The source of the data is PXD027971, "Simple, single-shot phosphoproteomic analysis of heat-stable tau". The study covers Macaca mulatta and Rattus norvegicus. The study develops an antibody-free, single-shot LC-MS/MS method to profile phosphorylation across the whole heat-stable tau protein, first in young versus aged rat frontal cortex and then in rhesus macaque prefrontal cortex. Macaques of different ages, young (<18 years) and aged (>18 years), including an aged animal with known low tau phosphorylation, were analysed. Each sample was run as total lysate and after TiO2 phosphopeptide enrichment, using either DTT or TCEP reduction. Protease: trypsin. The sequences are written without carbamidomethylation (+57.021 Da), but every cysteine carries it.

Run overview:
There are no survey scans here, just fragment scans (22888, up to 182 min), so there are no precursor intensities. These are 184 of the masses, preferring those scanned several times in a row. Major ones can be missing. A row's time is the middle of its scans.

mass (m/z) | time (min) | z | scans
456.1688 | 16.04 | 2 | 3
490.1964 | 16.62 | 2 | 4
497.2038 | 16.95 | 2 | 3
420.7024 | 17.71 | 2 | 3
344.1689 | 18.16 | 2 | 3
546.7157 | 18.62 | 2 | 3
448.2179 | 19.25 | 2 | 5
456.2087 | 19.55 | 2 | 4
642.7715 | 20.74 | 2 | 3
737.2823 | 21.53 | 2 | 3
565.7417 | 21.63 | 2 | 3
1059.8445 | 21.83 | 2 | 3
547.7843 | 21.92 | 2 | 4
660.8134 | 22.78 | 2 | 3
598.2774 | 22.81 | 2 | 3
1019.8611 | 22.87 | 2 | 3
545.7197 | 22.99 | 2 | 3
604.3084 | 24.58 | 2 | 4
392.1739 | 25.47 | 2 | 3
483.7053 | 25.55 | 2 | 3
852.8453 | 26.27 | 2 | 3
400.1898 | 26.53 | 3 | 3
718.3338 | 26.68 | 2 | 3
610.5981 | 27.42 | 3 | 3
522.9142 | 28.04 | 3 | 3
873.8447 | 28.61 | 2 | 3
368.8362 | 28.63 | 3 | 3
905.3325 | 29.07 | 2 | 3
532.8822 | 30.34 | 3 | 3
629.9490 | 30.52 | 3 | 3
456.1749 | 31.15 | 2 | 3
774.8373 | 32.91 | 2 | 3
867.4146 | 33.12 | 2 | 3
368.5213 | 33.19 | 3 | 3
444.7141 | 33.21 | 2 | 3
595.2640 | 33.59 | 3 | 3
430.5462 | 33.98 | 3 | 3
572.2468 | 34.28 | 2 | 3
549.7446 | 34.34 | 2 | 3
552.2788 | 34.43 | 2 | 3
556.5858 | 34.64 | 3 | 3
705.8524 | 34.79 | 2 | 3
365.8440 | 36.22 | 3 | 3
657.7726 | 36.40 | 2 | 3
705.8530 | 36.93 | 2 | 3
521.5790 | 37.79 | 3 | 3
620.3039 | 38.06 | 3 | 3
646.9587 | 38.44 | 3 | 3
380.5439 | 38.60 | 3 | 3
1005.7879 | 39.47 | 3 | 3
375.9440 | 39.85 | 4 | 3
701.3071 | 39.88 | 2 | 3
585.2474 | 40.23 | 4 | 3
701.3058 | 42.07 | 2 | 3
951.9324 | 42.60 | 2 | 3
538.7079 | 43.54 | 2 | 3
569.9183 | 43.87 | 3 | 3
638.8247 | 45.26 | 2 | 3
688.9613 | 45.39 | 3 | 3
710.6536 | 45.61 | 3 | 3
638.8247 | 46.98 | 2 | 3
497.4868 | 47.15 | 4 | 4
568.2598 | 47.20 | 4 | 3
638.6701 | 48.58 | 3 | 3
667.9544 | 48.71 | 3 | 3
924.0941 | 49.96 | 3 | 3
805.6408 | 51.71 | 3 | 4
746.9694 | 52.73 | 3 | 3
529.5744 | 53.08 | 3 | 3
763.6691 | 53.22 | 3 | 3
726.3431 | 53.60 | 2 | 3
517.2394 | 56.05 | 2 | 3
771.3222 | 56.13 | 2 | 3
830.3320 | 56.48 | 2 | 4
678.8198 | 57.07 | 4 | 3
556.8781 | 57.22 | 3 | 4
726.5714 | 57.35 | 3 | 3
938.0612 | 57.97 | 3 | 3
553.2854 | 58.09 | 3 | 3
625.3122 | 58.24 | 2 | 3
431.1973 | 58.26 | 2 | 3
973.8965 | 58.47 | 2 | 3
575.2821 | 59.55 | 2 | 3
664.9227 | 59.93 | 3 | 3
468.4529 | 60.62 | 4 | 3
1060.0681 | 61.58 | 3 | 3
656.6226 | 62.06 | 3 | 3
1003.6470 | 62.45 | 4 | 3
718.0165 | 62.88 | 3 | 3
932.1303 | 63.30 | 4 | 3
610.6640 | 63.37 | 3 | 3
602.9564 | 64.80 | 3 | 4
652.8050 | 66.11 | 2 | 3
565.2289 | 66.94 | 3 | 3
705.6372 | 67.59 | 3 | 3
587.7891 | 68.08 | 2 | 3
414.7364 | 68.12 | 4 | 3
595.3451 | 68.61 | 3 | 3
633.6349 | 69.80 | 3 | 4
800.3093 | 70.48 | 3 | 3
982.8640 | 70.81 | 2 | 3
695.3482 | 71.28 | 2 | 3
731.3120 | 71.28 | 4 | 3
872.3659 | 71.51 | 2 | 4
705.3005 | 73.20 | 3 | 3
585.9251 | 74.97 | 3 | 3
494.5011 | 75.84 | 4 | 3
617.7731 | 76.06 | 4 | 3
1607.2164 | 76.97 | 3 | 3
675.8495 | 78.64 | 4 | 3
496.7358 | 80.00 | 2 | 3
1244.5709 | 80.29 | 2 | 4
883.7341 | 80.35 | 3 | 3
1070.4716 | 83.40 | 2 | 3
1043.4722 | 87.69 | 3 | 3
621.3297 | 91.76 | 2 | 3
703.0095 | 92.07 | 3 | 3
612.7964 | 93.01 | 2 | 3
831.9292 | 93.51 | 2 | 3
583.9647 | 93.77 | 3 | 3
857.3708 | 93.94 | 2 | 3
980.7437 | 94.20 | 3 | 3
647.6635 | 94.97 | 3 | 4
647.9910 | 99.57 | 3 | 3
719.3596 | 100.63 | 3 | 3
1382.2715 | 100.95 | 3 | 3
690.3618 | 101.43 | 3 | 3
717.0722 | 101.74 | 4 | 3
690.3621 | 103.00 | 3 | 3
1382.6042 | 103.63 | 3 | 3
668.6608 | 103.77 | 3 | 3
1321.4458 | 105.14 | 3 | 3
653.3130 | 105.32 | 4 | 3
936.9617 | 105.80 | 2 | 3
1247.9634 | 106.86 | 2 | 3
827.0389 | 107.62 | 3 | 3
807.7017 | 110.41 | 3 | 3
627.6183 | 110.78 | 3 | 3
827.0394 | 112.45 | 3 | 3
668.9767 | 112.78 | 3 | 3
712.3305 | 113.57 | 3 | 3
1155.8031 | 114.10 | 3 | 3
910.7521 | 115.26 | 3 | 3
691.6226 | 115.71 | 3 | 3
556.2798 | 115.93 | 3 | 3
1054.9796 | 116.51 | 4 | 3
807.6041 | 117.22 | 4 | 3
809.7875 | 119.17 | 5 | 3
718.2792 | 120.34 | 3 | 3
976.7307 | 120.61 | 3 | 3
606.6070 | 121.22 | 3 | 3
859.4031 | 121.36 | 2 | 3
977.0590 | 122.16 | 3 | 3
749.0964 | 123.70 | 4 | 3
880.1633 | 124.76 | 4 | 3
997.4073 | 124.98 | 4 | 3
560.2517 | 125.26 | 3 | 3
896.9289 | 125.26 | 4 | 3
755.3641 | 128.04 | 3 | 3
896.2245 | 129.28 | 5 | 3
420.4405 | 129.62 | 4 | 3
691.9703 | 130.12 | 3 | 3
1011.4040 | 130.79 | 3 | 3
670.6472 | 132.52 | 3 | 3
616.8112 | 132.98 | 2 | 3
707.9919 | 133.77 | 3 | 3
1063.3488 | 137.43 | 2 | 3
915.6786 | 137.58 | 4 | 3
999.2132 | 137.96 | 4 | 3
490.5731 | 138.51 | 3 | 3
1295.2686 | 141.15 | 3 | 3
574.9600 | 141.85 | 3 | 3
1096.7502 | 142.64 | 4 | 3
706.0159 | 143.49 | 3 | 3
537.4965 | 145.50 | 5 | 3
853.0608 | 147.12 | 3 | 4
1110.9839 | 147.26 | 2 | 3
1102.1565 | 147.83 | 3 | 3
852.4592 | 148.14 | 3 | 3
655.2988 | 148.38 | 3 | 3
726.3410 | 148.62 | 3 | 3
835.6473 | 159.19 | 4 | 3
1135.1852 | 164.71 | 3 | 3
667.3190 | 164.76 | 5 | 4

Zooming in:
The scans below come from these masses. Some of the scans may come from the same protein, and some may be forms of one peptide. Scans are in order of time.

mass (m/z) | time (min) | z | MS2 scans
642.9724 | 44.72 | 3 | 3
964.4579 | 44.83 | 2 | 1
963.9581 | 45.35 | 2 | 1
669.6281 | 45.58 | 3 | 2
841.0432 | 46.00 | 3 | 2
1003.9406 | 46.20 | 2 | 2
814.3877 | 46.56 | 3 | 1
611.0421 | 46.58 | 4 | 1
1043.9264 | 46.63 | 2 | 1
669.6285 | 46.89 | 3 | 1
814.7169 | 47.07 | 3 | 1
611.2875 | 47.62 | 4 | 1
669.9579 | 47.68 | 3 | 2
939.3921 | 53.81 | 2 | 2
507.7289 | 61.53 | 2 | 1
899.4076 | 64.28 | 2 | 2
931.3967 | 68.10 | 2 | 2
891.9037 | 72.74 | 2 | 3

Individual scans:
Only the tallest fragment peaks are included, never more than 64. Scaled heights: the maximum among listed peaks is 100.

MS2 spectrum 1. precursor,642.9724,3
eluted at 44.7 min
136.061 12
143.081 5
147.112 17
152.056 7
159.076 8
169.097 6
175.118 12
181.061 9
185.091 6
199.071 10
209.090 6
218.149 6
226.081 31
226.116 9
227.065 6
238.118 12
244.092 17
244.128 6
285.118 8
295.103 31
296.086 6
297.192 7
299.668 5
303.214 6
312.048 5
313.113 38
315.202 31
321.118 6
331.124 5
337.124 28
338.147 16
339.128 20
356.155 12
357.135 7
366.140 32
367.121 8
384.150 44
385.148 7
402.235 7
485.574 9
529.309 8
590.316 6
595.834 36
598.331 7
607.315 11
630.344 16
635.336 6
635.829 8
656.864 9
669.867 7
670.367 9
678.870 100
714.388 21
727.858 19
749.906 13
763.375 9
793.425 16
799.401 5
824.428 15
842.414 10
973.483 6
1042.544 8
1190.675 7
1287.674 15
Candidate peptides:
1. ENSAAPS[Phospho]PIRPHSTSPAK (99%)
From: Paralemmin-1 (Palm, Q920Q0, Rattus norvegicus)
Annotated peaks:
147.112 → y1
218.149 → y2
315.202 → y3
402.235 → y4
590.316 → y6
824.428 → y8
1190.675 → y11
595.834 → y11²⁺
727.858 → y13²⁺
763.375 → y14²⁺
842.414 → y16²⁺
244.092 → b2
331.124 → b3
297.192 → y3-H2O
630.344 → y12-H3PO4²⁺
678.870 → y13-H3PO4²⁺
714.388 → y14-H3PO4²⁺
749.906 → y15-H3PO4²⁺
793.425 → y16-H3PO4²⁺
226.081 → b2-H2O
227.065 → b2-NH3
313.113 → b3-H2O
384.150 → b4-H2O
143.081 → int. AA
159.076 → int. SA
169.097 → int. AP
185.091 → int. SP

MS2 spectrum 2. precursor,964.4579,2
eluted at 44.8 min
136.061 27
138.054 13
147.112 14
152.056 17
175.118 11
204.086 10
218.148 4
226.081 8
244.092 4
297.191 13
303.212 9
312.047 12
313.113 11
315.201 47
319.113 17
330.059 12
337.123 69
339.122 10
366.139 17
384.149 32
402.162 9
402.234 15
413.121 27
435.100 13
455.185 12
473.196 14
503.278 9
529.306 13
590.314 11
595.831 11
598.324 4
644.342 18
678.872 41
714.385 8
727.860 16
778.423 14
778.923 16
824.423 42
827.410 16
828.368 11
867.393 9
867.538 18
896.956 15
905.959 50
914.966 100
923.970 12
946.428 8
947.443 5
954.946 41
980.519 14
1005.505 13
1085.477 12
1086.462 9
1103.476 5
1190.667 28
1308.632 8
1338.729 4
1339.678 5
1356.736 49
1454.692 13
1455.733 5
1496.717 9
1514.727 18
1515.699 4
Candidate peptides:
1. ENSAAPS[Phospho]PIRPHSTSPAK isolated at M+1 (99%)
From: Paralemmin-1 (Palm, Q920Q0, Rattus norvegicus)
Annotated peaks:
147.112 → y1
218.148 → y2
315.201 → y3
402.234 → y4
503.278 → y5
590.314 → y6
824.423 → y8
980.519 → y9
1190.667 → y11
595.831 → y11²⁺
1454.692 → y13
727.860 → y13²⁺
244.092 → b2
402.162 → b4
473.196 → b5
1103.476 → b10
297.191 → y3-H2O
1356.736 → y13-H3PO4
678.872 → y13-H3PO4²⁺
714.385 → y14-H3PO4²⁺
226.081 → b2-H2O
313.113 → b3-H2O
384.149 → b4-H2O
455.185 → b5-H2O
1005.505 → b10-H3PO4
1085.477 → b10-H2O
1086.462 → b10-NH3
1514.727 → b15-H3PO4
914.966 → parent-H3PO4²⁺
954.946 → parent-H2O²⁺

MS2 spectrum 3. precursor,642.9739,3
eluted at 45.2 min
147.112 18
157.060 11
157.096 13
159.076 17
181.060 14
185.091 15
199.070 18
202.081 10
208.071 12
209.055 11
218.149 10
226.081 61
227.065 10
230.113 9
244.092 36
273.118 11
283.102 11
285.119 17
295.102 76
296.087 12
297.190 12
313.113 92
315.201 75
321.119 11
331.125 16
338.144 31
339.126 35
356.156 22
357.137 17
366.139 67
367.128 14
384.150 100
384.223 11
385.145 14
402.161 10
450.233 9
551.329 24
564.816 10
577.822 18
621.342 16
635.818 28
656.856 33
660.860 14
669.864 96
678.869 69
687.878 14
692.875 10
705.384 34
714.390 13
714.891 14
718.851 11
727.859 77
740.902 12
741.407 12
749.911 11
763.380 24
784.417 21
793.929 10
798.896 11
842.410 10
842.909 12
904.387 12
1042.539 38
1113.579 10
The same precursor as scan 1. A modification may sit on another residue here, which would move the fragments between the two sites. Shared peaks include scan 1's b2, b3, y1, y2, y3, y13²⁺, y14²⁺ and y16²⁺.
Candidate peptides:
1. ENSAAPSPIRPHSTS[Phospho]PAK (75%)
2. ENSAAPSPIRPHS[Phospho]TSPAK (15%)
3. ENSAAPSPIRPHST[Phospho]SPAK (5%)
Localization is not certain.
From: Paralemmin-1 (Palm, Q920Q0, Rattus norvegicus)
Annotated peaks (top candidate):
147.112 → y1
218.149 → y2
315.201 → y3
904.387 → y8
635.818 → y11²⁺
727.859 → y13²⁺
763.380 → y14²⁺
798.896 → y15²⁺
842.410 → y16²⁺
244.092 → b2
331.125 → b3
402.161 → b4
297.190 → y3-H2O
384.223 → y4-H3PO4
678.869 → y13-H3PO4²⁺
718.851 → y13-H2O²⁺
714.390 → y14-H3PO4²⁺
749.911 → y15-H3PO4²⁺
226.081 → b2-H2O
227.065 → b2-NH3
313.113 → b3-H2O
384.150 → b4-H2O
157.096 → int. PS-CO
159.076 → int. SA
185.091 → int. PS
202.081 → int. NS
230.113 → int. SAA
273.118 → int. NSA
551.329 → int. PSPIR
714.891 → y14-H3PO4²⁺+i
842.909 → y16²⁺+i

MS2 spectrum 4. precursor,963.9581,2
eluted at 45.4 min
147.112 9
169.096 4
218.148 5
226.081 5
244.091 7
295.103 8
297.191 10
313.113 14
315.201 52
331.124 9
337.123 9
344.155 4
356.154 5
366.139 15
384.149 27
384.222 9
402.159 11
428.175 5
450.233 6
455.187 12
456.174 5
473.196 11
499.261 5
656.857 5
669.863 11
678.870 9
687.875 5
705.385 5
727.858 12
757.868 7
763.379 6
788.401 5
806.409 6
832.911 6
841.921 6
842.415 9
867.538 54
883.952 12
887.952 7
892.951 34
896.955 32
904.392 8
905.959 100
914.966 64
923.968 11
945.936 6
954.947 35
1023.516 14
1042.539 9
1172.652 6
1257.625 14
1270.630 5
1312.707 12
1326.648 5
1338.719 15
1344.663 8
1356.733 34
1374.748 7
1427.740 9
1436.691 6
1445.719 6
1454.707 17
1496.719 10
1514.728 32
Same neutral mass as scan 1, in a different charge state. A modification may sit on another residue here, which would move the fragments between the two sites. Shared peaks include that scan's b2, b3, y1, y2, y3, y13²⁺, y14²⁺ and y16²⁺.
Candidate peptides:
1. ENSAAPSPIRPHSTS[Phospho]PAK (99%)
From: Paralemmin-1 (Palm, Q920Q0, Rattus norvegicus)
Annotated peaks:
147.112 → y1
218.148 → y2
315.201 → y3
904.392 → y8
1270.630 → y11
1454.707 → y13
727.858 → y13²⁺
763.379 → y14²⁺
842.415 → y16²⁺
244.091 → b2
331.124 → b3
402.159 → b4
473.196 → b5
1023.516 → b10
1257.625 → b12
1344.663 → b13
1445.719 → b14
297.191 → y3-H2O
384.222 → y4-H3PO4
806.409 → y8-H3PO4
1172.652 → y11-H3PO4
1356.733 → y13-H3PO4
1436.691 → y13-H2O
678.870 → y13-H3PO4²⁺
226.081 → b2-H2O
313.113 → b3-H2O
384.149 → b4-H2O
455.187 → b5-H2O
456.174 → b5-NH3
1326.648 → b13-H2O
1514.728 → b15-H3PO4
757.868 → b15-H3PO4²⁺
841.921 → b17-H3PO4²⁺
914.966 → parent-H3PO4²⁺
954.947 → parent-H2O²⁺
169.096 → int. AP
344.155 → int. NSAA

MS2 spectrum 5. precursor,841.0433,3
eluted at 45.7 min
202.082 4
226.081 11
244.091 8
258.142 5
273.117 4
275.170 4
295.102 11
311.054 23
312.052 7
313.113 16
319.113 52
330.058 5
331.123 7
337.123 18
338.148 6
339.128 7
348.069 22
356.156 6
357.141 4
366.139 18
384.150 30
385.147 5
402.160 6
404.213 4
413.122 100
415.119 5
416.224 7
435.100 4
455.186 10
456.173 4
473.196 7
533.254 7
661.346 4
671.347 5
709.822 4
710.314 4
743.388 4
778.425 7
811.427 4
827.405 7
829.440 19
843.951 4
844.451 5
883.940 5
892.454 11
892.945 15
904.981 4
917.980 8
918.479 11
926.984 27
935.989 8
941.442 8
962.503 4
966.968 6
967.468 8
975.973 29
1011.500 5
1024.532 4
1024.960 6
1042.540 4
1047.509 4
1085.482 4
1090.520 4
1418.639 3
Relative to scan 4, the neutral mass is about 594.21 Da heavier. Shared peaks include scan 4's b2, b3, b4 and b5. Moved by the same mass, divided by the ion's charge: scan 4's y13²⁺ to 1024.960 (y17²⁺ here).
Candidate peptides:
1. ENSAAPS[Phospho]PIRPHSTS[Phospho]PAKEEQK (80%)
2. ENSAAPS[Phospho]PIRPHS[Phospho]TSPAKEEQK (15%)
3. ENSAAPS[Phospho]PIRPHST[Phospho]SPAKEEQK (5%)
Localization is not certain.
From: Paralemmin-1 (Palm, Q920Q0, Rattus norvegicus)
Annotated peaks (top candidate):
275.170 → y2
404.213 → y3
533.254 → y4
661.346 → y5
829.440 → y7
1418.639 → y12
709.822 → y12²⁺
892.945 → y15²⁺
1024.960 → y17²⁺
244.091 → b2
331.123 → b3
402.160 → b4
473.196 → b5
258.142 → y2-NH3
811.427 → y7-H2O
843.951 → y15-H3PO4²⁺
883.940 → y15-H2O²⁺
975.973 → y17-H3PO4²⁺
1011.500 → y18-H3PO4²⁺
1090.520 → y20-H3PO4²⁺
226.081 → b2-H2O
313.113 → b3-H2O
384.150 → b4-H2O
455.186 → b5-H2O
456.173 → b5-NH3
1085.482 → b10-H2O
273.117 → int. NSA
844.451 → y15-H3PO4²⁺+i

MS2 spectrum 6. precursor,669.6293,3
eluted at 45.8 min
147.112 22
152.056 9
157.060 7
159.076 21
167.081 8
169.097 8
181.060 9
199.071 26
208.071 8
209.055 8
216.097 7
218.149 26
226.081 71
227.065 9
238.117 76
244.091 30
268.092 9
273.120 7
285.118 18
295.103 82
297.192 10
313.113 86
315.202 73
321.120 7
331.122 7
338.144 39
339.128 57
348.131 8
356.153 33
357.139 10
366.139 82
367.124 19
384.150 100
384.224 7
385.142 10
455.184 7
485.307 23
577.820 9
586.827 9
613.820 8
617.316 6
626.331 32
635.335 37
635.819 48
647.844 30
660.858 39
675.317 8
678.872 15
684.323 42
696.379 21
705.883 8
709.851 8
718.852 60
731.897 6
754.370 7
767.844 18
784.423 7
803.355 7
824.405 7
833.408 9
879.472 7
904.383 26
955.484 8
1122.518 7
Relative to scan 4, this peptide measures about 79.96 Da heavier. The peaks in common include that scan's b2, b3, y1, y2, y3 and y8. Shifted by that mass, divided by the ion's charge: that scan's y13²⁺ to 767.844, y14²⁺ to 803.355.
Candidate peptides:
1. ENSAAPS[Phospho]PIRPHSTS[Phospho]PAK (70%)
2. ENSAAPS[Phospho]PIRPHS[Phospho]TSPAK (20%)
3. ENSAAPS[Phospho]PIRPHST[Phospho]SPAK (10%)
Localization is not certain.
From: Paralemmin-1 (Palm, Q920Q0, Rattus norvegicus)
Annotated peaks (top candidate):
147.112 → y1
218.149 → y2
315.202 → y3
904.383 → y8
635.819 → y11²⁺
767.844 → y13²⁺
803.355 → y14²⁺
244.091 → b2
331.122 → b3
297.192 → y3-H2O
384.224 → y4-H3PO4
586.827 → y11-H3PO4²⁺
718.852 → y13-H3PO4²⁺
754.370 → y14-H3PO4²⁺
833.408 → y16-H3PO4²⁺
226.081 → b2-H2O
227.065 → b2-NH3
313.113 → b3-H2O
384.150 → b4-H2O
455.184 → b5-H2O
216.097 → a2
159.076 → int. SA
169.097 → int. AP
273.120 → int. NSA

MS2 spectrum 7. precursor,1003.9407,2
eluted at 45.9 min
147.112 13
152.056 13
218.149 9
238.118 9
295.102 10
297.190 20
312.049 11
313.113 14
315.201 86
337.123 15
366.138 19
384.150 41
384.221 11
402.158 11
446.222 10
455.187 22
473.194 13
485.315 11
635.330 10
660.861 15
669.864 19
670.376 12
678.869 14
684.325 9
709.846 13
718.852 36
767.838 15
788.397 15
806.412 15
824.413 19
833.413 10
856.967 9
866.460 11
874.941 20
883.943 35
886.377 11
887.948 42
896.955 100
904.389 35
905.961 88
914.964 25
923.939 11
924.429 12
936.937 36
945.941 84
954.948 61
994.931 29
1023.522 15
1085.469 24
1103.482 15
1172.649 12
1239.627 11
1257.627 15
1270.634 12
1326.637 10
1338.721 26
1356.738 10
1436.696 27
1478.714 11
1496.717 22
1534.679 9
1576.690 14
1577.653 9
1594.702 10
Compared with scan 4, the neutral mass is about 79.97 Da heavier. The peaks in common include that scan's b4, b5, y1, y2, y3, y8 and y11. Shifted by that mass, divided by the ion's charge: that scan's b10 to 1103.482, y13 to 1534.679, y13²⁺ to 767.838.
Candidate peptides:
1. ENSAAPS[Phospho]PIRPHSTS[Phospho]PAK (90%)
From: Paralemmin-1 (Palm, Q920Q0, Rattus norvegicus)
Annotated peaks:
147.112 → y1
218.149 → y2
315.201 → y3
904.389 → y8
1270.634 → y11
1534.679 → y13
767.838 → y13²⁺
402.158 → b4
473.194 → b5
1103.482 → b10
297.190 → y3-H2O
384.221 → y4-H3PO4
806.412 → y8-H3PO4
886.377 → y8-H2O
1172.649 → y11-H3PO4
1436.696 → y13-H3PO4
718.852 → y13-H3PO4²⁺
833.413 → y16-H3PO4²⁺
313.113 → b3-H2O
384.150 → b4-H2O
455.187 → b5-H2O
1085.469 → b10-H2O
1239.627 → b12-H3PO4
1326.637 → b13-H3PO4
1594.702 → b15-H3PO4
954.948 → parent-H3PO4²⁺
994.931 → parent-H2O²⁺

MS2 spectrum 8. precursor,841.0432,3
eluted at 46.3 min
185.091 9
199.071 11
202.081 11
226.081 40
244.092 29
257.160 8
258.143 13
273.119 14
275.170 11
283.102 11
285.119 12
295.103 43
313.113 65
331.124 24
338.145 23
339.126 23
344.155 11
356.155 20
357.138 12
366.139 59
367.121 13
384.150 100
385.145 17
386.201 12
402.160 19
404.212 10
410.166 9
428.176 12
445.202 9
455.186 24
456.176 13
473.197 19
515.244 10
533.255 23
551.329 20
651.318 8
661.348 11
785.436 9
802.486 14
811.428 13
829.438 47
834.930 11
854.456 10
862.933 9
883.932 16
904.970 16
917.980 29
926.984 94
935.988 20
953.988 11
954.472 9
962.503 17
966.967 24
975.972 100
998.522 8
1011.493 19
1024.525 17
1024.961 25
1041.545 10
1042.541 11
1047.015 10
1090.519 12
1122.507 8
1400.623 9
Compared with scan 7, the neutral mass is about 514.24 Da heavier. Recurring here: that scan's b4 and b5. Moved by the same mass, divided by the ion's charge: scan 7's y1 to 661.348 (y5 here), y3 to 829.438 (y7 here), y13²⁺ to 1024.961 (y17²⁺ here).
Candidate peptides:
1. ENSAAPSPIRPHS[Phospho]TS[Phospho]PAKEEQK (60%)
2. ENSAAPSPIRPHST[Phospho]S[Phospho]PAKEEQK (30%)
Localization is not certain.
From: Paralemmin-1 (Palm, Q920Q0, Rattus norvegicus)
Annotated peaks (top candidate):
275.170 → y2
404.212 → y3
533.255 → y4
661.348 → y5
829.438 → y7
1024.961 → y17²⁺
244.092 → b2
331.124 → b3
402.160 → b4
473.197 → b5
257.160 → y2-H2O
258.143 → y2-NH3
386.201 → y3-H2O
515.244 → y4-H2O
811.428 → y7-H2O
1400.623 → y12-H3PO4
883.932 → y15-H3PO4²⁺
975.972 → y17-H3PO4²⁺
1011.493 → y18-H3PO4²⁺
1047.015 → y19-H3PO4²⁺
1090.519 → y20-H3PO4²⁺
226.081 → b2-H2O
313.113 → b3-H2O
384.150 → b4-H2O
455.186 → b5-H2O
445.202 → a5
185.091 → int. PS
202.081 → int. NS
273.119 → int. NSA
344.155 → int. NSAA
551.329 → int. PSPIR

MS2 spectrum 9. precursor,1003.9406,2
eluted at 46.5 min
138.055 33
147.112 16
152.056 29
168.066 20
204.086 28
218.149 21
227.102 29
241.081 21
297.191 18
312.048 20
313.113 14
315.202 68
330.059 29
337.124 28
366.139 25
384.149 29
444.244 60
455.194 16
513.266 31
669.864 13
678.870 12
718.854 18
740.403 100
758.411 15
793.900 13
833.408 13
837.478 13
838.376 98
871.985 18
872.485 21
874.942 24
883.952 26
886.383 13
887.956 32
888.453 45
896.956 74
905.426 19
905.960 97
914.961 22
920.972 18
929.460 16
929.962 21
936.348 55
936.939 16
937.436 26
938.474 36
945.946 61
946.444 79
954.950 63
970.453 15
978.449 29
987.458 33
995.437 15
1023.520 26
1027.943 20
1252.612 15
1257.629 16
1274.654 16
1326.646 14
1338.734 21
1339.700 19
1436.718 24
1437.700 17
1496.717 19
Candidate peptides:
1. ENSAAPSPIRPHS[Phospho]TS[Phospho]PAK (50%)
2. ENSAAPSPIRPHST[Phospho]S[Phospho]PAK (45%)
Localization is not certain.
From: Paralemmin-1 (Palm, Q920Q0, Rattus norvegicus)
Annotated peaks (top candidate):
147.112 → y1
218.149 → y2
315.202 → y3
1023.520 → b10
1257.629 → b12
297.191 → y3-H2O
886.383 → y8-H3PO4
1252.612 → y11-H3PO4
718.854 → y13-H3PO4²⁺
833.408 → y16-H3PO4²⁺
313.113 → b3-H2O
384.149 → b4-H2O
1326.646 → b13-H3PO4
954.950 → parent-H3PO4²⁺

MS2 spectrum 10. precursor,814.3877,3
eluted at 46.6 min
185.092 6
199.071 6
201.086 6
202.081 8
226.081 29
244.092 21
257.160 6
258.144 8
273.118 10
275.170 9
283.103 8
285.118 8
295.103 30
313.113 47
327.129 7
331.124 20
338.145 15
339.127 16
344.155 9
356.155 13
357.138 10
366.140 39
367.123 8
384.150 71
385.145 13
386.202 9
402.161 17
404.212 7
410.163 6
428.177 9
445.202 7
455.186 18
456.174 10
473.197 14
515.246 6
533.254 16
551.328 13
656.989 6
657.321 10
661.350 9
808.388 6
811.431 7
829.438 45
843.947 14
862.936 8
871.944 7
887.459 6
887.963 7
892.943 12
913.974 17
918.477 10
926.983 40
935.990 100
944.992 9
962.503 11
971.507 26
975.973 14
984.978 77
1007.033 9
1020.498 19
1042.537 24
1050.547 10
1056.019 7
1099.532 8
Compared with scan 7, this peptide measures about 434.27 Da heavier. Recurring here: scan 7's b4 and b5. Shifted by that mass, divided by the ion's charge: scan 7's y13²⁺ to 984.978 (y17²⁺ here).
Candidate peptides:
1. ENSAAPSPIRPHSTS[Phospho]PAKEEQK (85%)
2. ENSAAPSPIRPHS[Phospho]TSPAKEEQK (10%)
Localization is not certain.
From: Paralemmin-1 (Palm, Q920Q0, Rattus norvegicus)
Annotated peaks (top candidate):
275.170 → y2
404.212 → y3
533.254 → y4
661.350 → y5
829.438 → y7
892.943 → y15²⁺
984.978 → y17²⁺
1020.498 → y18²⁺
1056.019 → y19²⁺
1099.532 → y20²⁺
244.092 → b2
331.124 → b3
402.161 → b4
473.197 → b5
257.160 → y2-H2O
258.144 → y2-NH3
386.202 → y3-H2O
515.246 → y4-H2O
811.431 → y7-H2O
843.947 → y15-H3PO4²⁺
887.459 → y16-H3PO4²⁺
935.990 → y17-H3PO4²⁺
975.973 → y17-H2O²⁺
971.507 → y18-H3PO4²⁺
1007.033 → y19-H3PO4²⁺
1050.547 → y20-H3PO4²⁺
226.081 → b2-H2O
313.113 → b3-H2O
384.150 → b4-H2O
455.186 → b5-H2O
456.174 → b5-NH3
445.202 → a5
808.388 → parent-H2O³⁺
185.092 → int. PS
202.081 → int. NS
273.118 → int. NSA
344.155 → int. NSAA
551.328 → int. PSPIR
887.963 → y16-H3PO4²⁺+i

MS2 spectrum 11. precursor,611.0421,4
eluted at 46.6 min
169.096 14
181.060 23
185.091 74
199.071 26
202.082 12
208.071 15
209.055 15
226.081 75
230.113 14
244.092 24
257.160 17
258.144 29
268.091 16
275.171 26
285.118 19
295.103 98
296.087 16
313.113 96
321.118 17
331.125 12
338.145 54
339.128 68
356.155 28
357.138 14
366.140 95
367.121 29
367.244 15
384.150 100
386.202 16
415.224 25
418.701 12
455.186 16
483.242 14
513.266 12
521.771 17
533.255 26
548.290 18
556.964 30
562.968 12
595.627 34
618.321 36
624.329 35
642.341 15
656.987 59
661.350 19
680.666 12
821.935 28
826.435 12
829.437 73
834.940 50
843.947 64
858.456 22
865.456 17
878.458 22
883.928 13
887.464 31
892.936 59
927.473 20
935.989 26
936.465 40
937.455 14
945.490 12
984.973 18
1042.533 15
The same neutral mass as scan 10, in a different charge state and at about the same time. Recurring here: scan 10's b2, b3, y2, y4, y5, y7, y15²⁺ and y17²⁺.
Candidate peptides:
1. ENSAAPSPIRPHSTS[Phospho]PAKEEQK (60%)
2. ENSAAPSPIRPHS[Phospho]TSPAKEEQK (15%)
3. ENSAAPSPIRPHST[Phospho]SPAKEEQK (10%)
Localization is not certain.
From: Paralemmin-1 (Palm, Q920Q0, Rattus norvegicus)
Annotated peaks (top candidate):
275.171 → y2
533.255 → y4
661.350 → y5
829.437 → y7
415.224 → y7²⁺
892.936 → y15²⁺
595.627 → y15³⁺
984.973 → y17²⁺
656.987 → y17³⁺
680.666 → y18³⁺
244.092 → b2
331.125 → b3
257.160 → y2-H2O
258.144 → y2-NH3
386.202 → y3-H2O
843.947 → y15-H3PO4²⁺
883.928 → y15-H2O²⁺
887.464 → y16-H3PO4²⁺
935.989 → y17-H3PO4²⁺
226.081 → b2-H2O
313.113 → b3-H2O
384.150 → b4-H2O
455.186 → b5-H2O
169.096 → int. AP
185.091 → int. PS
202.082 → int. NS
230.113 → int. SAA
367.244 → int. PIR

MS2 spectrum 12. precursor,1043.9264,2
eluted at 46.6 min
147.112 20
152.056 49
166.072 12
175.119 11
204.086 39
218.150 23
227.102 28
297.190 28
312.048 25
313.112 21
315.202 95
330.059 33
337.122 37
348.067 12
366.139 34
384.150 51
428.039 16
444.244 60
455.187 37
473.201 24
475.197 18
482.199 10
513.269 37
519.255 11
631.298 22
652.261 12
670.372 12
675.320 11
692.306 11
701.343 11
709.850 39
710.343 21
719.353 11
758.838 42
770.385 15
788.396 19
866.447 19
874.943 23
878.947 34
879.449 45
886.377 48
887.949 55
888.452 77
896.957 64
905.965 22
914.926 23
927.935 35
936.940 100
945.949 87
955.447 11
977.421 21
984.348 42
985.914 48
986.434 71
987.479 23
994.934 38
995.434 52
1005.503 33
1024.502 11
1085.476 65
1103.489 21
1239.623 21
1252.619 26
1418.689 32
Against scan 7, this peptide measures about 79.97 Da heavier. Shared peaks include that scan's b5, b10, y1, y2 and y3. Moved by the same mass: scan 7's y8 to 984.348.
Candidate peptides:
1. ENSAAPS[Phospho]PIRPHS[Phospho]TS[Phospho]PAK (50%)
2. ENSAAPS[Phospho]PIRPHST[Phospho]S[Phospho]PAK (35%)
3. anything else (15%)
Localization is not certain.
From: Paralemmin-1 (Palm, Q920Q0, Rattus norvegicus)
Annotated peaks (top candidate):
147.112 → y1
218.150 → y2
315.202 → y3
482.199 → y4
984.348 → y8
473.201 → b5
1103.489 → b10
297.190 → y3-H2O
652.261 → y6-H3PO4
886.377 → y8-H3PO4
1252.619 → y11-H3PO4
758.838 → y13-H3PO4²⁺
313.112 → b3-H2O
384.150 → b4-H2O
455.187 → b5-H2O
1005.503 → b10-H3PO4
1085.476 → b10-H2O
1239.623 → b12-H3PO4
994.934 → parent-H3PO4²⁺
475.197 → int. PS[Phospho]PI
631.298 → int. PS[Phospho]PIR
995.434 → parent-H3PO4²⁺+i

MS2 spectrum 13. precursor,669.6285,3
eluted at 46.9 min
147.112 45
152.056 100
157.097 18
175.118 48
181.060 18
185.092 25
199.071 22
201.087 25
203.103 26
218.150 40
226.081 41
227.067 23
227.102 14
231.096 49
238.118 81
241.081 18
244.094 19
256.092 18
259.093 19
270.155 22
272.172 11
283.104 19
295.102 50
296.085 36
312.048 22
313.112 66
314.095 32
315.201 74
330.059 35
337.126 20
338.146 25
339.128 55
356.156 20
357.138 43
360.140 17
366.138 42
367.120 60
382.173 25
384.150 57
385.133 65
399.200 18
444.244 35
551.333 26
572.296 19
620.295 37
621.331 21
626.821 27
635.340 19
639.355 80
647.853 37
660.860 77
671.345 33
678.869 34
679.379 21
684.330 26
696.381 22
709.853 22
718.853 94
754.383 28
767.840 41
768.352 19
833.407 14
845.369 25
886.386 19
Candidate peptides:
1. ENSAAPSPIRPHS[Phospho]TS[Phospho]PAK (40%)
2. ENSAAPSPIRPHST[Phospho]S[Phospho]PAK (20%)
3. ENSAAPS[Phospho]PIRPHSTS[Phospho]PAK (10%)
4. ENSAAPSPIRPHS[Phospho]T[Phospho]SPAK (10%)
5. anything else (20%)
Localization is not certain.
From: Paralemmin-1 (Palm, Q920Q0, Rattus norvegicus), if the peptide is right
Annotated peaks (top candidate):
147.112 → y1
218.150 → y2
315.201 → y3
767.840 → y13²⁺
244.094 → b2
367.120 → y6-NH3²⁺
886.386 → y8-H3PO4
626.821 → y11-H3PO4²⁺
718.853 → y13-H3PO4²⁺
754.383 → y14-H3PO4²⁺
833.407 → y16-H3PO4²⁺
226.081 → b2-H2O
227.067 → b2-NH3
313.112 → b3-H2O
314.095 → b3-NH3
384.150 → b4-H2O
385.133 → b4-NH3
768.352 → int. PIRPHS[Phospho]

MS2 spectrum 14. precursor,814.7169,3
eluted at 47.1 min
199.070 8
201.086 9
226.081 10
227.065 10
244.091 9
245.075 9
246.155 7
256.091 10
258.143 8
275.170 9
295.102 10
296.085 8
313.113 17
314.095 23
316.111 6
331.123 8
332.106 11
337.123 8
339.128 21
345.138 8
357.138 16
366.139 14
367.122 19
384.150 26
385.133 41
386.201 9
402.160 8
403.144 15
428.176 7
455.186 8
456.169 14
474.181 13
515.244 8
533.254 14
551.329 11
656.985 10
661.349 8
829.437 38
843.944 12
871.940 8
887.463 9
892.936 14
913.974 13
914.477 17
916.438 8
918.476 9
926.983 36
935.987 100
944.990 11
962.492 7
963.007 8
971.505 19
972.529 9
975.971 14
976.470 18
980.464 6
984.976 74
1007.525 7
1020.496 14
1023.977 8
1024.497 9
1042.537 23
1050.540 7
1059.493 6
Candidate peptides:
1. ENSAAPSPIRPHSTS[Phospho]PAKEEQK isolated at M+1 (70%)
2. ENSAAPSPIRPHS[Phospho]TSPAKEEQK isolated at M+1 (10%)
3. ENSAAPSPIRPHST[Phospho]SPAKEEQK isolated at M+1 (5%)
Localization is not certain.
From: Paralemmin-1 (Palm, Q920Q0, Rattus norvegicus)
Annotated peaks (top candidate):
275.170 → y2
533.254 → y4
661.349 → y5
829.437 → y7
892.936 → y15²⁺
984.976 → y17²⁺
1020.496 → y18²⁺
244.091 → b2
331.123 → b3
402.160 → b4
258.143 → y2-NH3
386.201 → y3-H2O
515.244 → y4-H2O
843.944 → y15-H3PO4²⁺
887.463 → y16-H3PO4²⁺
935.987 → y17-H3PO4²⁺
975.971 → y17-H2O²⁺
976.470 → y17-NH3²⁺
971.505 → y18-H3PO4²⁺
1050.540 → y20-H3PO4²⁺
226.081 → b2-H2O
227.065 → b2-NH3
313.113 → b3-H2O
314.095 → b3-NH3
384.150 → b4-H2O
385.133 → b4-NH3
455.186 → b5-H2O
456.169 → b5-NH3
551.329 → int. PSPIR

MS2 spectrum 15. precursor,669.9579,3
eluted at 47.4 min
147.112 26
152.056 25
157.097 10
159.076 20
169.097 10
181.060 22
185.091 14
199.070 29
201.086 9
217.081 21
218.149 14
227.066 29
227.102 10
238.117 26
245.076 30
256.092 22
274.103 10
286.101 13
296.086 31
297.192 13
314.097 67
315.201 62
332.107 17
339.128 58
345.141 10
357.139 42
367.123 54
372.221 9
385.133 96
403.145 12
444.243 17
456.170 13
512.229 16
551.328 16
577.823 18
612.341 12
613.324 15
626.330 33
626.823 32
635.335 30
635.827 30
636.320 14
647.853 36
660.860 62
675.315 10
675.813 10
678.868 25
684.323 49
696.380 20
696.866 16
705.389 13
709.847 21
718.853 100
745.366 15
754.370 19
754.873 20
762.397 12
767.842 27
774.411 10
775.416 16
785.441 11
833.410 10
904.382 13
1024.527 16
Relative to scan 7, the neutral mass is about 0.99 Da heavier. Shared peaks include that scan's y1, y2, y3, y8 and y13²⁺. Moved by the same mass: scan 7's b4 to 403.145.
Candidate peptides:
1. EN[Deamidated]SAAPS[Phospho]PIRPHSTS[Phospho]PAK (90%)
From: Paralemmin-1 (Palm, Q920Q0, Rattus norvegicus)
Annotated peaks:
147.112 → y1
218.149 → y2
315.201 → y3
904.382 → y8
767.842 → y13²⁺
245.076 → b2
332.107 → b3
403.145 → b4
297.192 → y3-H2O
718.853 → y13-H3PO4²⁺
754.370 → y14-H3PO4²⁺
833.410 → y16-H3PO4²⁺
227.066 → b2-H2O
314.097 → b3-H2O
385.133 → b4-H2O
456.170 → b5-H2O
217.081 → a2
256.092 → int. N[Deamidated]SA-H2O
274.103 → int. N[Deamidated]SA
345.141 → int. N[Deamidated]SAA
754.873 → y14-H3PO4²⁺+i

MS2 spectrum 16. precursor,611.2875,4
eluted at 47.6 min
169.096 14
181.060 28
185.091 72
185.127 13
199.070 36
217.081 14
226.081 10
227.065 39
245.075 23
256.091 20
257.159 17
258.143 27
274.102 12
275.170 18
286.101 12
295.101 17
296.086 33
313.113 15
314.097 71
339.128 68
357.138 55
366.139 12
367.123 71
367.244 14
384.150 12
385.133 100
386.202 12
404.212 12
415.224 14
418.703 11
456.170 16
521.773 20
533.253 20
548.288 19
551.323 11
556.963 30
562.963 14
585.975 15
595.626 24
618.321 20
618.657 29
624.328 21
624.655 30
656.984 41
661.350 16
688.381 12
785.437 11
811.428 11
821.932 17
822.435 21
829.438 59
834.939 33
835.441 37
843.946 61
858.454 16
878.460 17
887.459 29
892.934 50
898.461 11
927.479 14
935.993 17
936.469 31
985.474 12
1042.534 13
Candidate peptides:
1. ENSAAPSPIRPHSTS[Phospho]PAKEEQK isolated at M+1 (45%)
2. EN[Deamidated]SAAPSPIRPHS[Phospho]TSPAKEEQK (30%)
3. ENSAAPSPIRPHS[Phospho]TSPAKEEQK isolated at M+1 (5%)
4. ENSAAPSPIRPHST[Phospho]SPAKEEQK isolated at M+1 (5%)
From: Paralemmin-1 (Palm, Q920Q0, Rattus norvegicus)
Annotated peaks (top candidate):
275.170 → y2
404.212 → y3
533.253 → y4
661.350 → y5
829.438 → y7
415.224 → y7²⁺
892.934 → y15²⁺
595.626 → y15³⁺
656.984 → y17³⁺
257.159 → y2-H2O
258.143 → y2-NH3
386.202 → y3-H2O
811.428 → y7-H2O
898.461 → y8-H3PO4
843.946 → y15-H3PO4²⁺
887.459 → y16-H3PO4²⁺
935.993 → y17-H3PO4²⁺
226.081 → b2-H2O
227.065 → b2-NH3
313.113 → b3-H2O
314.097 → b3-NH3
384.150 → b4-H2O
385.133 → b4-NH3
456.170 → b5-NH3
169.096 → int. AP
185.091 → int. PS
367.244 → int. PIR
688.381 → int. PIRPHS

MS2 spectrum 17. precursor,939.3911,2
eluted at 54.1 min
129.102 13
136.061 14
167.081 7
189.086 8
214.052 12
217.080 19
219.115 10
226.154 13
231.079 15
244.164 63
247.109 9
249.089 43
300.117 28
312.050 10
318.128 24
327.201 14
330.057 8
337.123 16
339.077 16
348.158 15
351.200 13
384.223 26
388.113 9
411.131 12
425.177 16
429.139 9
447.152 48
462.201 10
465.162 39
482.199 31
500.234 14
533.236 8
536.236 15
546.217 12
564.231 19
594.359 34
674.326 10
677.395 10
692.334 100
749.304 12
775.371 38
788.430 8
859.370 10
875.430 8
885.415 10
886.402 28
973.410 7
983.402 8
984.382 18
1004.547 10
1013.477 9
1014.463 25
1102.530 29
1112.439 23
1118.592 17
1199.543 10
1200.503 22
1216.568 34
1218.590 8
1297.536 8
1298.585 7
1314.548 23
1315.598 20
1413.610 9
Candidate peptides:
1. SETM[Oxidation]VNAQQT[Phospho]PLGT[Phospho]PK (99%)
From: Paralemmin-1 (Palm, Q920Q0, Rattus norvegicus)
Annotated peaks:
244.164 → y2
425.177 → y3
482.199 → y4
692.334 → y6
1200.503 → y10
1314.548 → y11
1413.610 → y12
217.080 → b2
318.128 → b3
465.162 → b4
564.231 → b5
749.304 → b7
129.102 → y1-H2O
226.154 → y2-H2O
327.201 → y3-H3PO4
384.223 → y4-H3PO4
594.359 → y6-H3PO4
674.326 → y6-H2O
775.371 → y7-H3PO4
983.402 → y8-H2O
984.382 → y8-NH3
1112.439 → y9-NH3
1102.530 → y10-H3PO4
1216.568 → y11-H3PO4
300.117 → b3-H2O
447.152 → b4-H2O
500.234 → b5-CH4SO
546.217 → b5-H2O
189.086 → a2
536.236 → a5
219.115 → int. M[Oxidation]V-CO
231.079 → int. TM[Oxidation]-H2O
247.109 → int. M[Oxidation]V
249.089 → int. TM[Oxidation]
348.158 → int. TM[Oxidation]V
462.201 → int. TM[Oxidation]VN

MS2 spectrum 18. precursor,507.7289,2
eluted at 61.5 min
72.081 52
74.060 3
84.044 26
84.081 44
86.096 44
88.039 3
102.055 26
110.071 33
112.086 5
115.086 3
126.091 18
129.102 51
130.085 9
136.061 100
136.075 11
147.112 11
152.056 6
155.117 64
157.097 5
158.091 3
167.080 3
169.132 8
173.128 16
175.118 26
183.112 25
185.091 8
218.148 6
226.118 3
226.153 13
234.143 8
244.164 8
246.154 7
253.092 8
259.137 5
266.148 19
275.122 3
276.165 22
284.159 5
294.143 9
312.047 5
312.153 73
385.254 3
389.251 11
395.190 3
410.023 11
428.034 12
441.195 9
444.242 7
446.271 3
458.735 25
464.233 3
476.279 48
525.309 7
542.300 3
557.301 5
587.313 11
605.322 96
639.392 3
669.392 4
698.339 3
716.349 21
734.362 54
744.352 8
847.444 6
Candidate peptides:
1. S[Phospho]LEESITR (99%)
From: Paralemmin-1 (Palm, Q920Q0, Rattus norvegicus)
Annotated peaks:
175.118 → y1
276.165 → y2
389.251 → y3
476.279 → y4
605.322 → y5
734.362 → y6
847.444 → y7
158.091 → y1-NH3
259.137 → y2-NH3
587.313 → y5-H2O
716.349 → y6-H2O
183.112 → b2-H3PO4
312.153 → b3-H3PO4
441.195 → b4-H3PO4
253.092 → a2
458.735 → parent-H3PO4²⁺
74.060 → imm T
84.044 → imm E-H2O
86.096 → imm L/I
102.055 → imm E
112.086 → imm R-NH3

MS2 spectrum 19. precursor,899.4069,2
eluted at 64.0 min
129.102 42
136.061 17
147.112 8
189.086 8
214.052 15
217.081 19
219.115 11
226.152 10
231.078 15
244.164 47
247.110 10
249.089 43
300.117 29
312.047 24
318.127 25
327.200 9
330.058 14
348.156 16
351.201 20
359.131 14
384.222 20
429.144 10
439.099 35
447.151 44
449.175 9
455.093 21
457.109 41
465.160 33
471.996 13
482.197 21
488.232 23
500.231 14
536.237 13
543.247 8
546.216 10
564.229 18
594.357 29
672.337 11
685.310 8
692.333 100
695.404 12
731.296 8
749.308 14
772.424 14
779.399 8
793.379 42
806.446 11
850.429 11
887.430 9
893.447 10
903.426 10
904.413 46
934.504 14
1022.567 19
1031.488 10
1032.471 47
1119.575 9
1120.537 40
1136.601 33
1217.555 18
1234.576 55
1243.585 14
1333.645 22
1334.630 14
Against scan 17, the neutral mass is about 79.97 Da lighter. The peaks in common include that scan's b2, b3, b4, b5, b7, y2, y4 and y6. Shifted by that mass: scan 17's y10 to 1120.537, y11 to 1234.576, y12 to 1333.645.
Candidate peptides:
1. SETM[Oxidation]VNAQQTPLGT[Phospho]PK (99%)
From: Paralemmin-1 (Palm, Q920Q0, Rattus norvegicus)
Annotated peaks:
147.112 → y1
244.164 → y2
482.197 → y4
692.333 → y6
793.379 → y7
1120.537 → y10
1234.576 → y11
1333.645 → y12
217.081 → b2
318.127 → b3
465.160 → b4
564.229 → b5
749.308 → b7
129.102 → y1-H2O
226.152 → y2-H2O
327.200 → y3-H3PO4
384.222 → y4-H3PO4
594.357 → y6-H3PO4
695.404 → y7-H3PO4
903.426 → y8-H2O
904.413 → y8-NH3
1031.488 → y9-H2O
1032.471 → y9-NH3
1136.601 → y11-H3PO4
1217.555 → y11-NH3
300.117 → b3-H2O
447.151 → b4-H2O
500.231 → b5-CH4SO
546.216 → b5-H2O
685.310 → b7-CH4SO
731.296 → b7-H2O
189.086 → a2
536.237 → a5
219.115 → int. M[Oxidation]V-CO
231.078 → int. TM[Oxidation]-H2O
247.110 → int. M[Oxidation]V
249.089 → int. TM[Oxidation]
348.156 → int. TM[Oxidation]V
449.175 → int. PLGT[Phospho]

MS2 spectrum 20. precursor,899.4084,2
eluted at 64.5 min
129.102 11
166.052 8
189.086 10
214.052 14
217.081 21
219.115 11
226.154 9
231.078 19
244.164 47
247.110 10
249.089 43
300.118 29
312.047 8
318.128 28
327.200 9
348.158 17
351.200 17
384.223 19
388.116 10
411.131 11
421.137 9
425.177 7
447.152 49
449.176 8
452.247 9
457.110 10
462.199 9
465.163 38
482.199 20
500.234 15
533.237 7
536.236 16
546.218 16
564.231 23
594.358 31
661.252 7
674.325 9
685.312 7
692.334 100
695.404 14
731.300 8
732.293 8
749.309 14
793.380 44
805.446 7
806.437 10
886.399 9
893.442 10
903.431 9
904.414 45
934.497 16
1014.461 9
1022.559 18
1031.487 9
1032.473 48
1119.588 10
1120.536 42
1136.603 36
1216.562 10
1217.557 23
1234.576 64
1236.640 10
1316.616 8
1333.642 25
Same precursor as scan 19. Recurring here: that scan's b7, y2, y4, y6, y7, y10, y11 and y12.
Candidate peptides:
1. SETM[Oxidation]VNAQQTPLGT[Phospho]PK (99%)
From: Paralemmin-1 (Palm, Q920Q0, Rattus norvegicus)
Annotated peaks:
244.164 → y2
425.177 → y3
482.199 → y4
692.334 → y6
793.380 → y7
1120.536 → y10
1234.576 → y11
1333.642 → y12
217.081 → b2
318.128 → b3
465.163 → b4
564.231 → b5
749.309 → b7
1316.616 → b12
129.102 → y1-H2O
226.154 → y2-H2O
327.200 → y3-H3PO4
384.223 → y4-H3PO4
594.358 → y6-H3PO4
674.325 → y6-H2O
695.404 → y7-H3PO4
903.431 → y8-H2O
904.414 → y8-NH3
1031.487 → y9-H2O
1032.473 → y9-NH3
1022.559 → y10-H3PO4
1136.603 → y11-H3PO4
1216.562 → y11-H2O
1217.557 → y11-NH3
300.118 → b3-H2O
447.152 → b4-H2O
500.234 → b5-CH4SO
546.218 → b5-H2O
661.252 → b6-NH3
685.312 → b7-CH4SO
731.300 → b7-H2O
189.086 → a2
536.236 → a5
219.115 → int. M[Oxidation]V-CO
231.078 → int. TM[Oxidation]-H2O
247.110 → int. M[Oxidation]V
249.089 → int. TM[Oxidation]
348.158 → int. TM[Oxidation]V
449.176 → int. PLGT[Phospho]
462.199 → int. TM[Oxidation]VN

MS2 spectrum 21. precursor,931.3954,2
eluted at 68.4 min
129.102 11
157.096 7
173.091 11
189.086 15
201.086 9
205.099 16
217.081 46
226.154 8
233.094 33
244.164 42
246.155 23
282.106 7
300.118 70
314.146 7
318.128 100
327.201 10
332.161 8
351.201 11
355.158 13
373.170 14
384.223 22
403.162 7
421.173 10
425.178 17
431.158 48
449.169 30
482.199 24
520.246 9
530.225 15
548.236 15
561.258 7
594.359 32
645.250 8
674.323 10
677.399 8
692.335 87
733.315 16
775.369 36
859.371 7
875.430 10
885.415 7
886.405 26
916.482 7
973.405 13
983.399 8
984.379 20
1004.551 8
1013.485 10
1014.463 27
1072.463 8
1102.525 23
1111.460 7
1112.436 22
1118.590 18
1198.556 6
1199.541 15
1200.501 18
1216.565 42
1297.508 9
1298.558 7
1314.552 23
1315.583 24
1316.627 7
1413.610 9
Compared with scan 17, the neutral mass is about 15.99 Da lighter. Shared peaks include that scan's b3, y2, y3, y4, y6, y10, y11 and y12. Shifted by that mass: scan 17's b4 to 449.169, b5 to 548.236, b7 to 733.315.
Candidate peptides:
1. SETMVNAQQT[Phospho]PLGT[Phospho]PK (99%)
From: Paralemmin-1 (Palm, Q920Q0, Rattus norvegicus)
Annotated peaks:
244.164 → y2
425.178 → y3
482.199 → y4
692.335 → y6
1200.501 → y10
1314.552 → y11
1413.610 → y12
217.081 → b2
318.128 → b3
449.169 → b4
548.236 → b5
733.315 → b7
129.102 → y1-H2O
226.154 → y2-H2O
327.201 → y3-H3PO4
384.223 → y4-H3PO4
594.359 → y6-H3PO4
674.323 → y6-H2O
775.369 → y7-H3PO4
983.399 → y8-H2O
984.379 → y8-NH3
1111.460 → y9-H2O
1112.436 → y9-NH3
1102.525 → y10-H3PO4
1216.565 → y11-H3PO4
1297.508 → y11-NH3
300.118 → b3-H2O
431.158 → b4-H2O
530.225 → b5-H2O
645.250 → b6-NH3
1072.463 → b10-H3PO4
189.086 → a2
421.173 → a4
205.099 → int. TM-CO
233.094 → int. TM
314.146 → int. NAQ
332.161 → int. TMV

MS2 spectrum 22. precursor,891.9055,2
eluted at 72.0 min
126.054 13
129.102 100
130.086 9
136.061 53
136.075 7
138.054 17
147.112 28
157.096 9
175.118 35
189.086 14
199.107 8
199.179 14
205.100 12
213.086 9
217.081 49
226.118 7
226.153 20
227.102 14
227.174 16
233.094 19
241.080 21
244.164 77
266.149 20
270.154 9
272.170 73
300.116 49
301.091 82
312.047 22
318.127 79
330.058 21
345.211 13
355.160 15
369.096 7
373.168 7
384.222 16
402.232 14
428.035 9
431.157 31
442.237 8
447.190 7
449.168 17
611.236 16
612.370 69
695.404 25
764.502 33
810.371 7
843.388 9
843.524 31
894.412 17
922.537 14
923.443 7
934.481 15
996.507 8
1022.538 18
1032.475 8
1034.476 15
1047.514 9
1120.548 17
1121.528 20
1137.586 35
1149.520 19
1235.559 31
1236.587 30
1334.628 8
Relative to scan 21, this peptide measures about 78.98 Da lighter. The peaks in common include scan 21's b2, b3, b4 and y2. Moved by the same mass: scan 21's y11 to 1235.559, y12 to 1334.628.
Candidate peptides:
1. SETMVN[Deamidated]AQQT[Phospho]PLGTPK (70%)
2. SETMVNAQQ[Deamidated]T[Phospho]PLGTPK (10%)
3. SETMVNAQ[Deamidated]QT[Phospho]PLGTPK (10%)
From: Paralemmin-1 (Palm, Q920Q0, Rattus norvegicus)
Annotated peaks (top candidate):
147.112 → y1
244.164 → y2
345.211 → y3
402.232 → y4
612.370 → y6
1235.559 → y11
1334.628 → y12
217.081 → b2
318.127 → b3
449.168 → b4
129.102 → y1-H2O
130.086 → y1-NH3
226.153 → y2-H2O
384.222 → y4-H2O
695.404 → y7-H3PO4
1032.475 → y9-NH3
1137.586 → y11-H3PO4
300.116 → b3-H2O
431.157 → b4-H2O
189.086 → a2
447.190 → int. TMVN[Deamidated]

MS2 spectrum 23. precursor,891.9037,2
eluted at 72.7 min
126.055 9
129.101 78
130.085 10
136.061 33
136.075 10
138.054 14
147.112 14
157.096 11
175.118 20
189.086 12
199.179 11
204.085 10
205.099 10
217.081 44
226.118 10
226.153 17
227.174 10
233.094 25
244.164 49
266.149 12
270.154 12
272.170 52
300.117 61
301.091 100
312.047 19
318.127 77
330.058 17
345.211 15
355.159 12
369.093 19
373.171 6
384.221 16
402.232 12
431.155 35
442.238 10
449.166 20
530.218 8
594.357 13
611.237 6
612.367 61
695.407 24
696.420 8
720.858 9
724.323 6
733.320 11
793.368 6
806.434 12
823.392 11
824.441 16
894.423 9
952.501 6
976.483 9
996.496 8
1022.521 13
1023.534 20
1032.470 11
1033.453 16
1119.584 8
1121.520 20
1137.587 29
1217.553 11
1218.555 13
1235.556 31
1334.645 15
Relative to scan 21, the neutral mass is about 78.98 Da lighter. The peaks in common include that scan's b2, b3, b4, b7 and y2. Moved by the same mass: scan 21's y10 to 1121.520, y11 to 1235.556.
Candidate peptides:
1. SETMVNAQQ[Deamidated]T[Phospho]PLGTPK (90%)
From: Paralemmin-1 (Palm, Q920Q0, Rattus norvegicus)
Annotated peaks:
147.112 → y1
244.164 → y2
345.211 → y3
402.232 → y4
612.367 → y6
1121.520 → y10
1235.556 → y11
217.081 → b2
318.127 → b3
449.166 → b4
733.320 → b7
129.101 → y1-H2O
130.085 → y1-NH3
226.153 → y2-H2O
384.221 → y4-H2O
594.357 → y6-H2O
695.407 → y7-H3PO4
824.441 → y8-H3PO4
952.501 → y9-H3PO4
1032.470 → y9-H2O
1033.453 → y9-NH3
1023.534 → y10-H3PO4
1137.587 → y11-H3PO4
1217.553 → y11-H2O
300.117 → b3-H2O
431.155 → b4-H2O
189.086 → a2
205.099 → int. TM-CO
233.094 → int. TM
1218.555 → y11-H2O+i

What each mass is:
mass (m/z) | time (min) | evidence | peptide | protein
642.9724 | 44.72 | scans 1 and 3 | ENSAAPS[Phospho]PIRPHSTSPAK | Palm
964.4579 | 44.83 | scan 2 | ENSAAPS[Phospho]PIRPHSTSPAK isolated at M+1 | Palm
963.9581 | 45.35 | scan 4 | ENSAAPSPIRPHSTS[Phospho]PAK | Palm
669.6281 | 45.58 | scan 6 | ENSAAPS[Phospho]PIRPHSTS[Phospho]PAK (site uncertain) | Palm
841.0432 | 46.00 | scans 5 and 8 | ENSAAPS[Phospho]PIRPHSTS[Phospho]PAKEEQK (site uncertain) | Palm
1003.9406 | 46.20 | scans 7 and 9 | ENSAAPS[Phospho]PIRPHSTS[Phospho]PAK | Palm
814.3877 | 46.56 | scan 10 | ENSAAPSPIRPHSTS[Phospho]PAKEEQK (site uncertain) | Palm
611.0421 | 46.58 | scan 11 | ENSAAPSPIRPHSTS[Phospho]PAKEEQK (site uncertain) | Palm
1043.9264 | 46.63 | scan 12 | ENSAAPS[Phospho]PIRPHS[Phospho]TS[Phospho]PAK (site uncertain) | Palm
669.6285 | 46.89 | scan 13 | ENSAAPSPIRPHS[Phospho]TS[Phospho]PAK (only a guess) | Palm, if the peptide is right
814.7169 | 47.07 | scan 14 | ENSAAPSPIRPHSTS[Phospho]PAKEEQK isolated at M+1 (site uncertain) | Palm
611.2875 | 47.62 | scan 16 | ENSAAPSPIRPHSTS[Phospho]PAKEEQK isolated at M+1 (modification uncertain) | Palm
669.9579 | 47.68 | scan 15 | EN[Deamidated]SAAPS[Phospho]PIRPHSTS[Phospho]PAK | Palm
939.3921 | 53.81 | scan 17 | SETM[Oxidation]VNAQQT[Phospho]PLGT[Phospho]PK | Palm
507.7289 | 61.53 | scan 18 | S[Phospho]LEESITR | Palm
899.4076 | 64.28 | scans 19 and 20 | SETM[Oxidation]VNAQQTPLGT[Phospho]PK | Palm
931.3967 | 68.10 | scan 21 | SETMVNAQQT[Phospho]PLGT[Phospho]PK | Palm
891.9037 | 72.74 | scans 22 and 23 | SETMVNAQQ[Deamidated]T[Phospho]PLGTPK | Palm

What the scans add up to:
- Scans 1, 2, 3, 4, 5, 6, 7, 8, 9, 10, 11, 12, 14, 15, 16, 17, 18, 19, 20, 21, 22 and 23: 4 peptides of Paralemmin-1 (Palm, Q920Q0, Rattus norvegicus). These scans cover residues 83-90 and 110-147 of its 383 residues. Scan 13 may belong here too.